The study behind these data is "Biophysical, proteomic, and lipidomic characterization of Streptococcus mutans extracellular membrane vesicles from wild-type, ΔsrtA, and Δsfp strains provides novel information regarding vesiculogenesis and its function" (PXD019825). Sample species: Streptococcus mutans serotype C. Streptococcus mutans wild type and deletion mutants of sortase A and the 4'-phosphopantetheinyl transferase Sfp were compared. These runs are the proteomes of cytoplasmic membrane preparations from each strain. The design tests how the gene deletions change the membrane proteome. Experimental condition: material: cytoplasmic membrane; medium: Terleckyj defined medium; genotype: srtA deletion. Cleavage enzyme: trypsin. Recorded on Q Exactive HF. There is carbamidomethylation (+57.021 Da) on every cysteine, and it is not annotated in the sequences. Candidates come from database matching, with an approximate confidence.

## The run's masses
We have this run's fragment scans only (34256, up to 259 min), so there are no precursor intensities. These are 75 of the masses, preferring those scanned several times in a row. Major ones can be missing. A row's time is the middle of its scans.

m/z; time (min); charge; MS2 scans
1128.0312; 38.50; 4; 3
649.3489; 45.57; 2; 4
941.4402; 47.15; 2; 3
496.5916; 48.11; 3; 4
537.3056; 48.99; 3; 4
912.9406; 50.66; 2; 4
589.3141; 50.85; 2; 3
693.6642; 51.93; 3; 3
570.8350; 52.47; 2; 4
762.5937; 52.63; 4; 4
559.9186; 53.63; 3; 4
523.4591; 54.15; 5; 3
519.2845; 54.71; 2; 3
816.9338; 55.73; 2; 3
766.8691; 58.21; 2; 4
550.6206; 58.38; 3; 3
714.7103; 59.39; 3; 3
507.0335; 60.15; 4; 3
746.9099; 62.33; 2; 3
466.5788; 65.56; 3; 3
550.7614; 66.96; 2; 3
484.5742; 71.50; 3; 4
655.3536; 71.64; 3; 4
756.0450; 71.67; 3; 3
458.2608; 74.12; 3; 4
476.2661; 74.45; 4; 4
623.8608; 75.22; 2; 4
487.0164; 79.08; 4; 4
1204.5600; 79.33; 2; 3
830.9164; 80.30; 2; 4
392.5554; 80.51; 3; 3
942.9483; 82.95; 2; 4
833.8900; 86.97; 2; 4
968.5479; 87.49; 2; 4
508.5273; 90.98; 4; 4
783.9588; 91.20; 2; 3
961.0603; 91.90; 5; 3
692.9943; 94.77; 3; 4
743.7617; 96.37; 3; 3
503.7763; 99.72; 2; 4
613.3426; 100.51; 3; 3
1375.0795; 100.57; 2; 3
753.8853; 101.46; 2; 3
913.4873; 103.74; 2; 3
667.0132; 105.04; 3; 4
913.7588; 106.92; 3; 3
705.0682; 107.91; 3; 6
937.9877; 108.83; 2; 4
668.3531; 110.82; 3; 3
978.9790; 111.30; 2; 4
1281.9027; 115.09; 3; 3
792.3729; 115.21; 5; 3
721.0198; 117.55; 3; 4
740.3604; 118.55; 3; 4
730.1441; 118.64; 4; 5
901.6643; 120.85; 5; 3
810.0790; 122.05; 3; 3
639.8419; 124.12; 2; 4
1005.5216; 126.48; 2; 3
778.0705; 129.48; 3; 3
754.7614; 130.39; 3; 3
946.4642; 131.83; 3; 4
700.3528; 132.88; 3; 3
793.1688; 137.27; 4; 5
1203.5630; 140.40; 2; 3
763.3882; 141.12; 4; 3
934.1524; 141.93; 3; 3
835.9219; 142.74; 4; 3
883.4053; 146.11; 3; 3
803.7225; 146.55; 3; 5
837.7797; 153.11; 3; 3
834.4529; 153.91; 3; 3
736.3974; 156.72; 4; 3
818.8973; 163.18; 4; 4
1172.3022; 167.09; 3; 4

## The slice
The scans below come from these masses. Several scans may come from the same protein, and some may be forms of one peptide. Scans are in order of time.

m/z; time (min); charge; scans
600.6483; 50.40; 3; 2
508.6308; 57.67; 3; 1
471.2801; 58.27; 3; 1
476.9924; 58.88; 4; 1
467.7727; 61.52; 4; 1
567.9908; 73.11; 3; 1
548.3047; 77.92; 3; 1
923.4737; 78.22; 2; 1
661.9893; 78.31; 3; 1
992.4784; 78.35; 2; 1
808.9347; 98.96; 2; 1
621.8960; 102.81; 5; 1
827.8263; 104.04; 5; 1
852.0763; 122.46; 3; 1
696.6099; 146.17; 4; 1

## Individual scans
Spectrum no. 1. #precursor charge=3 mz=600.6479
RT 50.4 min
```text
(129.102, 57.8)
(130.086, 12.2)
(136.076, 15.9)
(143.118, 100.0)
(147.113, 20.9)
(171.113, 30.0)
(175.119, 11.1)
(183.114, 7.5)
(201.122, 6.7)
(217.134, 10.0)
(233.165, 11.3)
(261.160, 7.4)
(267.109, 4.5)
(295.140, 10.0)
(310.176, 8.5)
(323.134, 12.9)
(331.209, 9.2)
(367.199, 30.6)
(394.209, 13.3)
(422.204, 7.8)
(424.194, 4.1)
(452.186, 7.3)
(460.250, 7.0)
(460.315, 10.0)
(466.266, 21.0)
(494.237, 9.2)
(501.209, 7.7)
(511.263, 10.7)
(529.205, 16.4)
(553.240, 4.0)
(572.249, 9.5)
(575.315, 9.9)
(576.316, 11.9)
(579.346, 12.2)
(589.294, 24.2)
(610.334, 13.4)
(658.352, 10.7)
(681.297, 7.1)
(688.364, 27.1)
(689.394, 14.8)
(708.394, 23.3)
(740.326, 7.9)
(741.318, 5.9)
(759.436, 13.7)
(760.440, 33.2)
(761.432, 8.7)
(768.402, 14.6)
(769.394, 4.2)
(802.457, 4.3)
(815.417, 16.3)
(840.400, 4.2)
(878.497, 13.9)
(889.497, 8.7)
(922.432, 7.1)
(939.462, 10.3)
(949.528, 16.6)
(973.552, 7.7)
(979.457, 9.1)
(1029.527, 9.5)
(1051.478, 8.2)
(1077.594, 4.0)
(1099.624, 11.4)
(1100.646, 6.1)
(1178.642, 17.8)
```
Best hit: GLANEHTQAGIEIVGYK
Est. probability: 99%
Alternatives: none found
Peaks accounted for:
| m/z | ion |
|---|---|
| 129.102 | y1-H2O |
| 130.086 | y1-NH3 |
| 136.076 | immonium Y |
| 143.118 | a2 |
| 147.113 | y1 |
| 171.113 | b2 |
| 267.109 | EH internal |
| 310.176 | y2 |
| 367.199 | y3 |
| 452.186 | ANEH internal |
| 466.266 | y4 |
| 579.346 | y5 |
| 658.352 | y12 2+ |
| 708.394 | y6 |
| 815.417 | y15 2+ |
| 878.497 | y8 |
| 922.432 | b9 |
| 949.528 | y9 |
| 979.457 | b10 |
| 1077.594 | y10 |
| 1178.642 | y11 |

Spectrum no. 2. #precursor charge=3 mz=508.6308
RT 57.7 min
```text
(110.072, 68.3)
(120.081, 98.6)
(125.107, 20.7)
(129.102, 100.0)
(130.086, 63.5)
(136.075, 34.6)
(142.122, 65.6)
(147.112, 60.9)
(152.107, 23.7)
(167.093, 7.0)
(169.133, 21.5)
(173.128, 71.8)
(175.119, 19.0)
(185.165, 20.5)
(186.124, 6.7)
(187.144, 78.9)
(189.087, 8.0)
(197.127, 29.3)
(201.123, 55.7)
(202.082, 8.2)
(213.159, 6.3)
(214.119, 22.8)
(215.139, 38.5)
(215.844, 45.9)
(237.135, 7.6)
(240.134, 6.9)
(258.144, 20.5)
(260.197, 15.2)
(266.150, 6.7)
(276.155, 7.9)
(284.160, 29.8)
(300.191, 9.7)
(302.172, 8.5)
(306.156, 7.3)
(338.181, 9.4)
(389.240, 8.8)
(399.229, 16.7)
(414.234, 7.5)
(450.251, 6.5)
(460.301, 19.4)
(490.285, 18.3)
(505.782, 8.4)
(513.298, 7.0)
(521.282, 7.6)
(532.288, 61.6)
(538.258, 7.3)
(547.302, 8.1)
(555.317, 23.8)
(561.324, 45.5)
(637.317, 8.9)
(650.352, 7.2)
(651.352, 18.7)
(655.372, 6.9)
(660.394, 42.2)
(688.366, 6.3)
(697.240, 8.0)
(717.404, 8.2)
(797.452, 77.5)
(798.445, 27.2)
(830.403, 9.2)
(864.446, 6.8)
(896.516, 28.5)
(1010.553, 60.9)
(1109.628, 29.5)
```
Best hit: LTSLVNVHVATLEK
Est. probability: 99%
Alternatives: none found
Peaks accounted for:
| m/z | ion |
|---|---|
| 110.072 | immonium H |
| 129.102 | y1-H2O |
| 130.086 | y1-NH3 |
| 147.112 | y1 |
| 173.128 | SL-CO internal |
| 185.165 | LV-CO internal |
| 186.124 | VN-CO internal |
| 187.144 | a2 |
| 189.087 | TS internal |
| 197.127 | b2-H2O |
| 201.123 | SL internal |
| 213.159 | LV internal |
| 214.119 | VN internal |
| 215.139 | b2 |
| 237.135 | y4-NH3 2+ |
| 258.144 | y2-H2O |
| 276.155 | y2 |
| 284.160 | b3-H2O |
| 300.191 | SLV internal |
| 302.172 | b3 |
| 389.240 | y3 |
| 399.229 | y7 2+ |
| 414.234 | SLVN internal |
| 490.285 | y4 |
| 505.782 | y9 2+ |
| 555.317 | y10 2+ |
| 561.324 | y5 |
| 655.372 | y12 2+ |
| 660.394 | y6 |
| 797.452 | y7 |
| 896.516 | y8 |
| 1010.553 | y9 |
| 1109.628 | y10 |

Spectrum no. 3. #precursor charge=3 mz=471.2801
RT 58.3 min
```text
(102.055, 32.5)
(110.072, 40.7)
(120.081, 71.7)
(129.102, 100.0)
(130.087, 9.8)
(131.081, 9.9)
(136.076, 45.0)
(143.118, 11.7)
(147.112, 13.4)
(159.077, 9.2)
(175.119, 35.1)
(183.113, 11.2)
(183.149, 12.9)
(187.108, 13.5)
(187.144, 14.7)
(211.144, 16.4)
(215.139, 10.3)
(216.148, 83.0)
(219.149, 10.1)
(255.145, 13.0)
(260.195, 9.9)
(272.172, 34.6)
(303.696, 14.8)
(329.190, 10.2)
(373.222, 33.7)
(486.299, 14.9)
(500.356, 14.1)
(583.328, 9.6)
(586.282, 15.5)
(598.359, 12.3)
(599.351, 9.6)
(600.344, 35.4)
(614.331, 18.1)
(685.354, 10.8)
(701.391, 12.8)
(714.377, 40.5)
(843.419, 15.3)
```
Best hit: LKQLDLTNLTPR
Est. probability: 98%
Alternatives: none found
Peaks accounted for:
| m/z | ion |
|---|---|
| 175.119 | y1 |
| 255.145 | y2-NH3 |
| 272.172 | y2 |
| 373.222 | y3 |
| 486.299 | y4 |
| 583.328 | y5-NH3 |
| 598.359 | b5 |
| 600.344 | y5 |
| 701.391 | y6 |

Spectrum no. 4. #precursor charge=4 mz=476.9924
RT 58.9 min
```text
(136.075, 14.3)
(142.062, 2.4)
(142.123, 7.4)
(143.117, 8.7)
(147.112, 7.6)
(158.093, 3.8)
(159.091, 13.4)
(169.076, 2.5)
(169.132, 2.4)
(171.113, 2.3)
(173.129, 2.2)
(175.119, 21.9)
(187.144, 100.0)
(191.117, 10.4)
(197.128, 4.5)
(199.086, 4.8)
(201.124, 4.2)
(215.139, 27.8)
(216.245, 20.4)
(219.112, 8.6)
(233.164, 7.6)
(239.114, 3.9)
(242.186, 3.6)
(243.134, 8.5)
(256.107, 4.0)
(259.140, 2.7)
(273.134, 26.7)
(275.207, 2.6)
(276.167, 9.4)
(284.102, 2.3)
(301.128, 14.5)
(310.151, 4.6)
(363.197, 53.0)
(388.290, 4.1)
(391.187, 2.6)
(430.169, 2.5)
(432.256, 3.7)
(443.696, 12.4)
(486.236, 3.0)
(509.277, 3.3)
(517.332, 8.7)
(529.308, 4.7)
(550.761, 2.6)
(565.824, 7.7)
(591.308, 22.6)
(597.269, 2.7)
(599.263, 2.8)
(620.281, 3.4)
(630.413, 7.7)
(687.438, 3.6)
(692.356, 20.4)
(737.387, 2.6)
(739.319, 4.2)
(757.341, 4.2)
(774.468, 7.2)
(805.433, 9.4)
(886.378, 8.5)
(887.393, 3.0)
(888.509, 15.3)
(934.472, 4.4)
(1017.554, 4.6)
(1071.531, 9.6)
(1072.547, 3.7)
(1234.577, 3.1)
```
Best hit: TLFATHYHELTDLSTR
Est. probability: 99%
Alternatives: none found
Peaks accounted for:
| m/z | ion |
|---|---|
| 136.075 | immonium Y |
| 158.093 | y1-NH3 |
| 173.129 | LS-CO internal |
| 175.119 | y1 |
| 187.144 | a2 |
| 191.117 | FA-CO internal |
| 197.128 | b2-H2O |
| 201.124 | LS internal |
| 215.139 | b2 |
| 219.112 | FA internal |
| 239.114 | TH internal |
| 243.134 | EL internal |
| 259.140 | y2-NH3 |
| 276.167 | y2 |
| 310.151 | ATH internal |
| 363.197 | y3 |
| 430.169 | YHE internal |
| 486.236 | b8 2+ |
| 550.761 | b9 2+ |
| 591.308 | y5 |
| 692.356 | y6 |
| 805.433 | y7 |
| 934.472 | y8 |
| 1071.531 | y9 |
Probably co-isolated: NWLENSGLELKK, 3+, precursor 477.59. Ions: y1 147.112, y2 275.207, b2 301.128, y3 388.290, y4 517.332, y5 630.413, y6 687.438, y7 774.468, y8 888.509, y9 1017.554

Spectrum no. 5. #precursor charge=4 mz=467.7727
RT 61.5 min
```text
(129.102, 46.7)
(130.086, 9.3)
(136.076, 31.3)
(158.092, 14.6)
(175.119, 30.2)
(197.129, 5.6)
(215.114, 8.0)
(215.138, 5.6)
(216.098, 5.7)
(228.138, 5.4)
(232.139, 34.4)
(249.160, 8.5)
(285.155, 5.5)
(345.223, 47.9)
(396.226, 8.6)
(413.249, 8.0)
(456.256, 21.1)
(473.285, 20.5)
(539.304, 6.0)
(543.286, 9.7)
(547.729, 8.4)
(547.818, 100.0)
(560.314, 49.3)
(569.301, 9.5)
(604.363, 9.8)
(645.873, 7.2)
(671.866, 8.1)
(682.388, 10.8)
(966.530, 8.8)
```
Best hit: KGNLLSLRPDITSQIGR
Est. probability: 99%
Alternatives: none found
Peaks accounted for:
| m/z | ion |
|---|---|
| 158.092 | y1-NH3 |
| 175.119 | y1 |
| 197.129 | IT-H2O internal |
| 215.114 | y2-NH3 |
| 215.138 | IT internal |
| 216.098 | SQ internal |
| 232.139 | y2 |
| 285.155 | GNL internal |
| 345.223 | y3 |
| 396.226 | b4-NH3 |
| 413.249 | b4 |
| 456.256 | y4-NH3 |
| 473.285 | y4 |
| 539.304 | b10-NH3 2+ |
| 543.286 | y5-NH3 |
| 547.818 | b10 2+ |
| 560.314 | y5 |
| 604.363 | b11 2+ |
| 645.873 | b12-H2O 2+ |
| 671.866 | y12 2+ |

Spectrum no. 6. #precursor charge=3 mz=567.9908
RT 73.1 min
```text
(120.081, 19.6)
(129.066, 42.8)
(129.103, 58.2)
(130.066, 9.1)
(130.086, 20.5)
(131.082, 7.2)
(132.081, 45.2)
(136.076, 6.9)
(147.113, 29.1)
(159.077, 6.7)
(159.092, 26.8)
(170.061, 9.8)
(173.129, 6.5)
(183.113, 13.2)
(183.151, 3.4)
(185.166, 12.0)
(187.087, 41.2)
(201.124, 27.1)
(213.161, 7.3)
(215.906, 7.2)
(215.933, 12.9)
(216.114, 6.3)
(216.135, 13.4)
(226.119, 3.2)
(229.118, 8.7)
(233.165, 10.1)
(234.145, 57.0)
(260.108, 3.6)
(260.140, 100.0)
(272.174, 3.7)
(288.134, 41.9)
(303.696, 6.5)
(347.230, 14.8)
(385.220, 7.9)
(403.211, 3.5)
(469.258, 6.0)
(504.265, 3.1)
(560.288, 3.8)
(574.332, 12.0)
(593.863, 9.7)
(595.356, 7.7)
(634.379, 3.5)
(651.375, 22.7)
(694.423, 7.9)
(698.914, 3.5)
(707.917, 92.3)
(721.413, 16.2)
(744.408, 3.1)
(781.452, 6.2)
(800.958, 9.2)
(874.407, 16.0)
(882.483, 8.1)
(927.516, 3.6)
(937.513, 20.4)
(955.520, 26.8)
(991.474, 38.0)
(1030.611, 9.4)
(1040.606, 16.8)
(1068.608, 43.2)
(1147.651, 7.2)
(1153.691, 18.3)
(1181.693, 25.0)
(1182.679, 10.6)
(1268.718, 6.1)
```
Best hit: TWIDRPLVSSSLISK
Est. probability: 99%
Alternatives: none found
Peaks accounted for:
| m/z | ion |
|---|---|
| 129.103 | y1-H2O |
| 130.086 | y1-NH3 |
| 147.113 | y1 |
| 159.092 | immonium W |
| 173.129 | SL-CO internal |
| 183.113 | SL-H2O internal |
| 185.166 | LV-CO internal |
| 201.124 | SL internal |
| 213.161 | LV internal |
| 216.135 | y2-H2O |
| 229.118 | ID internal |
| 234.145 | y2 |
| 260.140 | a2 |
| 288.134 | b2 |
| 347.230 | y3 |
| 385.220 | IDR internal |
| 593.863 | y11 2+ |
| 634.379 | y6 |
| 651.375 | y12 2+ |
| 698.914 | y13-H2O 2+ |
| 707.917 | y13 2+ |
| 721.413 | y7 |
| 800.958 | y14 2+ |
| 882.483 | b7 |
| 1030.611 | y10 |

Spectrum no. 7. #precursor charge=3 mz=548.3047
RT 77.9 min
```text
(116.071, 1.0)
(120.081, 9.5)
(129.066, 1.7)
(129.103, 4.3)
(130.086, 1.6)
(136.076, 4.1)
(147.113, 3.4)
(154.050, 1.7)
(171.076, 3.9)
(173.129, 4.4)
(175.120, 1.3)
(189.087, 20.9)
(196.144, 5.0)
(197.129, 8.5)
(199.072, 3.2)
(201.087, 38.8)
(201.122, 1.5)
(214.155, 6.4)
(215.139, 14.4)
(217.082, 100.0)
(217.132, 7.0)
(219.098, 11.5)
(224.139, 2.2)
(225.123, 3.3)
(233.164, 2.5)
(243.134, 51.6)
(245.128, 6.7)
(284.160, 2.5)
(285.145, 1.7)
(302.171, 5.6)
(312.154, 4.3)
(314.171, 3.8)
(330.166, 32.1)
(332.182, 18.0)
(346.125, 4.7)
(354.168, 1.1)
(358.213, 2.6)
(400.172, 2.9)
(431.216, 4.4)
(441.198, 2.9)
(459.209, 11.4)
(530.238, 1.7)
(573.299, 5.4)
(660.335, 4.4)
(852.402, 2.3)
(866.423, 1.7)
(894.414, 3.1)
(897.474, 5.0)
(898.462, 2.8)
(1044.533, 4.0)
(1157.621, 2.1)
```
Best hit: QLPFLFGESHQVLK
Est. probability: 90%
Alternatives: none found
Peaks accounted for:
| m/z | ion |
|---|---|
| 120.081 | immonium F |
| 129.103 | y1-H2O |
| 130.086 | y1-NH3 |
| 147.113 | y1 |
| 214.155 | a2 |
| 224.139 | b2-H2O |
| 225.123 | b2-NH3 |
| 897.474 | y8 |
| 1044.533 | y9 |
| 1157.621 | y10 |

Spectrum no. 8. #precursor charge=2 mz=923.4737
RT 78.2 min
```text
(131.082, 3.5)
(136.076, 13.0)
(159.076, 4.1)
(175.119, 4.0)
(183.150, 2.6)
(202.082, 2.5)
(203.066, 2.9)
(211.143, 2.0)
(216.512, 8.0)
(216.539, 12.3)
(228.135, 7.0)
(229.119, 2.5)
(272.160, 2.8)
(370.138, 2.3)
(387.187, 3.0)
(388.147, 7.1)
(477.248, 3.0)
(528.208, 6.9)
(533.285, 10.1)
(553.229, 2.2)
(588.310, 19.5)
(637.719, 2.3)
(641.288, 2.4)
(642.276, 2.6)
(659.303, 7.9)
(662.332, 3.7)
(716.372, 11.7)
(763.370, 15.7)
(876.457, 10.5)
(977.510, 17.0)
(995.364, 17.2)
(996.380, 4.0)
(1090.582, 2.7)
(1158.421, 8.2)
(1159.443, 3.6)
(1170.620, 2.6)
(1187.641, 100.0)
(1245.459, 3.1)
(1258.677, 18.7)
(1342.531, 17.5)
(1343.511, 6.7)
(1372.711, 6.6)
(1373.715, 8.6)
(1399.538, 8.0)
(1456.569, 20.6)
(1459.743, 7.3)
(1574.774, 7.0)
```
Best hit: SAIDSNAPITITEGGMIR
Est. probability: 99%
Alternatives: none found
Peaks accounted for:
| m/z | ion |
|---|---|
| 131.082 | a2 |
| 159.076 | b2 |
| 175.119 | y1 |
| 183.150 | PI-CO internal |
| 202.082 | SN internal |
| 203.066 | DS internal |
| 211.143 | PI internal |
| 229.119 | ID internal |
| 272.160 | b3 |
| 387.187 | b4 |
| 388.147 | DSNA internal |
| 533.285 | y5 |
| 641.288 | b7-H2O |
| 642.276 | b7-NH3 |
| 659.303 | b7 |
| 662.332 | y6 |
| 763.370 | y7 |
| 876.457 | y8 |
| 977.510 | y9 |
| 1090.582 | y10 |
| 1170.620 | y11-NH3 |
| 1187.641 | y11 |
| 1258.677 | y12 |
| 1372.711 | y13 |
| 1373.715 | y13 iso1 |
| 1459.743 | y14 |
| 1574.774 | y15 |

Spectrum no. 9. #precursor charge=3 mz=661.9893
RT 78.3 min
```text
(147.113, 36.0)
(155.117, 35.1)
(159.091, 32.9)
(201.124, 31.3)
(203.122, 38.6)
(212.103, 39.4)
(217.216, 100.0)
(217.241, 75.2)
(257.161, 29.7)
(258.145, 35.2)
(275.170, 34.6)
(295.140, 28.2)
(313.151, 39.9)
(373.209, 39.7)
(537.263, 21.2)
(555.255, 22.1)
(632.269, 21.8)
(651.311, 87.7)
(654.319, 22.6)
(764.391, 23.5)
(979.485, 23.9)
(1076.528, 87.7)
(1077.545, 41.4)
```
Best hit: VMGSQEYIPNTINFDQK
Est. probability: 99%
Alternatives: none found
Peaks accounted for:
| m/z | ion |
|---|---|
| 147.113 | y1 |
| 203.122 | a2 |
| 212.103 | PN internal |
| 257.161 | y2-H2O |
| 258.145 | y2-NH3 |
| 275.170 | y2 |
| 295.140 | PNT-H2O internal |
| 313.151 | PNT internal |
| 537.263 | y4 |
| 632.269 | b6 |
| 651.311 | y5 |
| 764.391 | y6 |
| 979.485 | y8 |
| 1076.528 | y9 |

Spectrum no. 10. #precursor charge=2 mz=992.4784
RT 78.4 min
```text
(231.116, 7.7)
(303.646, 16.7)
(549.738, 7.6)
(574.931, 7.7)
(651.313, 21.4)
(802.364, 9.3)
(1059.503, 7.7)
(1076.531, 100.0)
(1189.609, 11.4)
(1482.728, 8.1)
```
Best hit: VMGSQEYIPNTINFDQK
Est. probability: 90%
Alternatives: none found
Peaks accounted for:
| m/z | ion |
|---|---|
| 231.116 | b2 |
| 651.313 | y5 |
| 1059.503 | y9-NH3 |
| 1076.531 | y9 |
| 1189.609 | y10 |

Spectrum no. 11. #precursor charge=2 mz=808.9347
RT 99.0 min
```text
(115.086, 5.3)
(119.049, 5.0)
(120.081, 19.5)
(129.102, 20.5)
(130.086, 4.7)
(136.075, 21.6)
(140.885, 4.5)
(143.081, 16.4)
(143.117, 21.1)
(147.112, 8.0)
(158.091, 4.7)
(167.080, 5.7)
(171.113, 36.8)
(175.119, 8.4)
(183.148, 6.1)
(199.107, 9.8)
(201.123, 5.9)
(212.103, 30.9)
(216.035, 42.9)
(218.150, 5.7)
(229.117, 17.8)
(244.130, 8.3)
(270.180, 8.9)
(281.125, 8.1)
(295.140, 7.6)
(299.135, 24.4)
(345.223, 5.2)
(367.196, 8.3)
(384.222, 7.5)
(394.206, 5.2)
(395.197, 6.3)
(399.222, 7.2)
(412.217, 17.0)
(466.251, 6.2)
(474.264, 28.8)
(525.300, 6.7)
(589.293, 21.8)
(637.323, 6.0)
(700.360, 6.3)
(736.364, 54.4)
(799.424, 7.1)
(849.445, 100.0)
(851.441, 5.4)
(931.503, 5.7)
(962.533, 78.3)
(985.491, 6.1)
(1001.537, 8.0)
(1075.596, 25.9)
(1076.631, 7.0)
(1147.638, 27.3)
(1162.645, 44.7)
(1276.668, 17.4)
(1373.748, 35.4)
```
Best hit: AATPNSLILFDELGR
Est. probability: 99%
Alternatives: none found
Peaks accounted for:
| m/z | ion |
|---|---|
| 115.086 | a2 |
| 120.081 | immonium F |
| 143.081 | b2 |
| 143.117 | LG-CO internal |
| 158.091 | y1-NH3 |
| 171.113 | LG internal |
| 175.119 | y1 |
| 199.107 | TP internal |
| 201.123 | SL internal |
| 212.103 | PN internal |
| 244.130 | b3 |
| 281.125 | PNS-H2O internal |
| 299.135 | PNS internal |
| 345.223 | y3 |
| 412.217 | PNSL internal |
| 474.264 | y4 |
| 525.300 | PNSLI internal |
| 589.293 | y5 |
| 637.323 | b7-H2O |
| 736.364 | y6 |
| 849.445 | y7 |
| 962.533 | y8 |
| 1075.596 | y9 |
| 1162.645 | y10 |
| 1276.668 | y11 |
| 1373.748 | y12 |

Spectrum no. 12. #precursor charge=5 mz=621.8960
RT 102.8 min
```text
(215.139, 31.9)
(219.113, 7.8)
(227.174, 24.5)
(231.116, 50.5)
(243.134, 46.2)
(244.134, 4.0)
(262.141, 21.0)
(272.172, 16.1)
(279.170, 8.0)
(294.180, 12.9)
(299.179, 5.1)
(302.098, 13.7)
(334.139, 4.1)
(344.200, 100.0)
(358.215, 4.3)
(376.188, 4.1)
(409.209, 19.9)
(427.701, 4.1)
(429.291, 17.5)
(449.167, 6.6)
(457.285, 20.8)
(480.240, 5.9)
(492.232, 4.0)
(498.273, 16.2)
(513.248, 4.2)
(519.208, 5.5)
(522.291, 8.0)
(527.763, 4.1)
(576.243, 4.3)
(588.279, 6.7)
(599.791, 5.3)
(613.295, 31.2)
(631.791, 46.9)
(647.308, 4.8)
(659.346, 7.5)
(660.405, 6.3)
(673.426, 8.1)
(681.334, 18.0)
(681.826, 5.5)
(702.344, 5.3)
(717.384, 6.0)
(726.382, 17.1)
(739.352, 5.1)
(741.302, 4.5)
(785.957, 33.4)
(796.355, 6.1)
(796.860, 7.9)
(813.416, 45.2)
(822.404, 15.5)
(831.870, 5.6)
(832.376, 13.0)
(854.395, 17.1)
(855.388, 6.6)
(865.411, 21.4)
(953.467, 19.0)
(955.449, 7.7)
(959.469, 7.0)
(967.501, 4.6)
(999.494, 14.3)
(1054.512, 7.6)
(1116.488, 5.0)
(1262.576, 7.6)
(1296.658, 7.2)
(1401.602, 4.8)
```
Best hit: IETPTLEHFEVFADDVSSEHYHLFDK
Est. probability: 99%
Alternatives: none found
Peaks accounted for:
| m/z | ion |
|---|---|
| 215.139 | a2 |
| 243.134 | b2 |
| 244.134 | y2-H2O |
| 262.141 | y2 |
| 302.098 | ADD internal |
| 334.139 | FAD internal |
| 376.188 | FEV internal |
| 409.209 | y3 |
| 449.167 | FADD internal |
| 480.240 | y7 2+ |
| 513.248 | HFEV internal |
| 522.291 | y4 |
| 588.279 | y9 2+ |
| 631.791 | y10 2+ |
| 659.346 | y5 |
| 681.334 | y11 2+ |
| 796.355 | y13 2+ |
| 796.860 | y13 2+ iso1 |
| 822.404 | y6 |
| 831.870 | y14 2+ |
| 855.388 | y21 3+ |
| 959.469 | y7 |
| 1262.576 | y10 |
| 1296.658 | b11 |
Probably co-isolated: AFKPEEYWSIDGFFK, 3+, precursor 621.97. Ions: b2 219.113, y2 294.180, y4 498.273, y5 613.295, b6 702.344, y6 726.382, y7 813.416, b7 865.411, y8 999.494

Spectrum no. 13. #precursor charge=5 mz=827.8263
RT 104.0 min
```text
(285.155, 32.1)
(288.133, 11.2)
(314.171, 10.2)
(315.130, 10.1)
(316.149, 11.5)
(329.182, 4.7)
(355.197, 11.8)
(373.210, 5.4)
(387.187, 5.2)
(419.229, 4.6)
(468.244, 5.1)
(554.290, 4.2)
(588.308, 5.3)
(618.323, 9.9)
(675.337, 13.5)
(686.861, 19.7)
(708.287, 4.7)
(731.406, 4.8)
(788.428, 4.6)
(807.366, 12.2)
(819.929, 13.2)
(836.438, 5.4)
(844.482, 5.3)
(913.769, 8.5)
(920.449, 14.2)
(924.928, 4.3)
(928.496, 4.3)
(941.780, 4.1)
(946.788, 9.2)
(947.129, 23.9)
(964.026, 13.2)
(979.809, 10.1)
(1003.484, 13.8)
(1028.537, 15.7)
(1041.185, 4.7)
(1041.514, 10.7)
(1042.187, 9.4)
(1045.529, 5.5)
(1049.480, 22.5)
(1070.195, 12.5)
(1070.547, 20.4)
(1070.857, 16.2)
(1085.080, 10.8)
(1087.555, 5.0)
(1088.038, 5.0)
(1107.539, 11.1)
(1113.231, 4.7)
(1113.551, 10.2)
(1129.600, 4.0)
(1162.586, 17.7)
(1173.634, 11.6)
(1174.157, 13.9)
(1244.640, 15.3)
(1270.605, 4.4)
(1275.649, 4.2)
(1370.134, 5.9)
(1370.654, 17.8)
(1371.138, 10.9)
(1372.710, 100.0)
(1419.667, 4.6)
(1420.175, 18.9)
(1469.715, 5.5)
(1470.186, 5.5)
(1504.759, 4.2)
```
Best hit: SLATVDVLQSLAVVAENNHYVRPSFNHQQEISIENGR
Est. probability: 90%
Alternatives: none found
Peaks accounted for:
| m/z | ion |
|---|---|
| 355.197 | b4-H2O |
| 373.210 | b4 |
| 588.308 | y5 |
| 675.337 | y6 |
| 788.428 | y7 |
| 913.769 | y23 3+ |
| 946.788 | y24 3+ |
| 947.129 | y24 3+ iso1 |
| 979.809 | y25 3+ |
| 1003.484 | y26 3+ |
| 1041.185 | y27 3+ |
| 1041.514 | y27 3+ iso1 |
| 1045.529 | y9 |
| 1070.195 | y28 3+ |
| 1087.555 | y18 2+ |
| 1370.134 | y23 2+ |
| 1419.667 | y24 2+ |
| 1504.759 | y26 2+ |

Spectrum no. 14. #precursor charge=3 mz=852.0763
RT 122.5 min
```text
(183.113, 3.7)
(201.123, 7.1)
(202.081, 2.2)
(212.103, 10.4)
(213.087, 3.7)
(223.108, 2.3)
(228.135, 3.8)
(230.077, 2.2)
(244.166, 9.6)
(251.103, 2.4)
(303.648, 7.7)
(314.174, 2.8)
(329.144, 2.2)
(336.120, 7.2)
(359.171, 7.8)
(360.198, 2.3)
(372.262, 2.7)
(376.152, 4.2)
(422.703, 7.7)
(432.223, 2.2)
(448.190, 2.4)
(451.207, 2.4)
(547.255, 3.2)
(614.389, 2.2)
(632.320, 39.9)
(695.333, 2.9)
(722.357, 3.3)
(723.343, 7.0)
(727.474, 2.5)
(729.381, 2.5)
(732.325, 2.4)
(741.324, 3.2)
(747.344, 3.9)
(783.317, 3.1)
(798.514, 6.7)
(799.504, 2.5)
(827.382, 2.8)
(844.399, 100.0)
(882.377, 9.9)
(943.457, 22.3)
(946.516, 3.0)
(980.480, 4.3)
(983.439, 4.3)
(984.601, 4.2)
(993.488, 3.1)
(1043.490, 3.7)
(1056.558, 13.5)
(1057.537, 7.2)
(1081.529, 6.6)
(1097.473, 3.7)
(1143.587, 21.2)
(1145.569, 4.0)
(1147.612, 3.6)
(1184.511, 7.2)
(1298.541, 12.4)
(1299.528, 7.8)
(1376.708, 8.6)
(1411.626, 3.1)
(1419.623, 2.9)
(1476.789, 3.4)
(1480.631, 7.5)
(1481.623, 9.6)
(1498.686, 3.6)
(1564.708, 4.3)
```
Best hit: DGYYFHVTNSNLSLVPDYFFR
Est. probability: 99%
Alternatives: none found
Peaks accounted for:
| m/z | ion |
|---|---|
| 183.113 | VT-H2O internal |
| 201.123 | VT internal |
| 202.081 | NS internal |
| 213.087 | PD internal |
| 228.135 | NL internal |
| 336.120 | b3 |
| 376.152 | PDY internal |
| 422.703 | y6 2+ |
| 632.320 | y4 |
| 729.381 | y12 2+ |
| 741.324 | b13-NH3 2+ |
| 747.344 | y5 |
| 783.317 | b6 |
| 827.382 | y6-NH3 |
| 844.399 | y6 |
| 882.377 | b7 |
| 943.457 | y7 |
| 983.439 | b8 |
| 1043.490 | b18 2+ |
| 1056.558 | y8 |
| 1097.473 | b9 |
| 1143.587 | y9 |
| 1184.511 | b10 |
| 1298.541 | b11 |
| 1411.626 | b12 |
| 1480.631 | b13-H2O |
| 1481.623 | b13-NH3 |
| 1498.686 | b13 |

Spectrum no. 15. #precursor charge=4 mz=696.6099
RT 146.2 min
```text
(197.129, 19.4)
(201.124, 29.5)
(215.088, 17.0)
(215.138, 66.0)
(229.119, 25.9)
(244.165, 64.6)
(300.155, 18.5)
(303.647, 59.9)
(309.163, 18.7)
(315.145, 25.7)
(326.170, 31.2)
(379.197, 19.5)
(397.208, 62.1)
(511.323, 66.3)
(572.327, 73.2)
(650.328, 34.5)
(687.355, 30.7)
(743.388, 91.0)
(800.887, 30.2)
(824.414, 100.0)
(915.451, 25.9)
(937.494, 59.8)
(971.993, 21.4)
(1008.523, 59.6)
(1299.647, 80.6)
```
Best hit: ELTAIGWALDIDSVYQAIHDHIRF
Est. probability: 90%
Alternatives: none found
Peaks accounted for:
| m/z | ion |
|---|---|
| 215.138 | a2 |
| 300.155 | ALD internal |
| 315.145 | GWA internal |
| 326.170 | b3-H2O |
| 397.208 | b4-H2O |
| 572.327 | y4 |
| 650.328 | y10 2+ |
| 687.355 | y5 |
| 743.388 | y12 2+ |
| 800.887 | y13 2+ |
| 824.414 | y6 |
| 937.494 | y7 |
| 1008.523 | y8 |
| 1299.647 | y10 |

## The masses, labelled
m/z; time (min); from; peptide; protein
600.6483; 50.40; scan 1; GLANEHTQAGIEIVGYK; hisZ
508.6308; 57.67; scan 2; LTSLVNVHVATLEK; mutS
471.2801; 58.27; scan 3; LKQLDLTNLTPR; mutS
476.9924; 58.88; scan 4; TLFATHYHELTDLSTR; mutS
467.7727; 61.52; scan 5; KGNLLSLRPDITSQIGR; hisZ
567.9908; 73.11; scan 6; TWIDRPLVSSSLISK; mutS
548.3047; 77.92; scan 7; QLPFLFGESHQVLK; hisZ
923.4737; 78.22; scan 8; SAIDSNAPITITEGGMIR; mutS
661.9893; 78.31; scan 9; VMGSQEYIPNTINFDQK; mutS
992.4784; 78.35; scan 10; VMGSQEYIPNTINFDQK; mutS
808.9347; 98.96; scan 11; AATPNSLILFDELGR; mutS
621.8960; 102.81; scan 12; IETPTLEHFEVFADDVSSEHYHLFDK; hisZ
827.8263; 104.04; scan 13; SLATVDVLQSLAVVAENNHYVRPSFNHQQEISIENGR; mutS
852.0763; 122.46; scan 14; DGYYFHVTNSNLSLVPDYFFR; mutS
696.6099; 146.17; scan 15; ELTAIGWALDIDSVYQAIHDHIRF; hisZ

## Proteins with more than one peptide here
- Scans 1, 5, 7, 12 and 15: 5 peptides of ATP phosphoribosyltransferase regulatory subunit (hisZ, Q8DTQ5). These scans cover residues 40-82, 110-126, 206-219 and 297-320 of its 320 residues.
- Scans 2, 3, 4, 6, 8, 9, 10, 11, 13 and 14: 9 peptides of DNA mismatch repair protein MutS (mutS, Q8DRW8). These scans cover residues 293-307, 396-413, 458-478, 535-571, 578-594, 671-685, 711-740 and 825-836 of its 849 residues.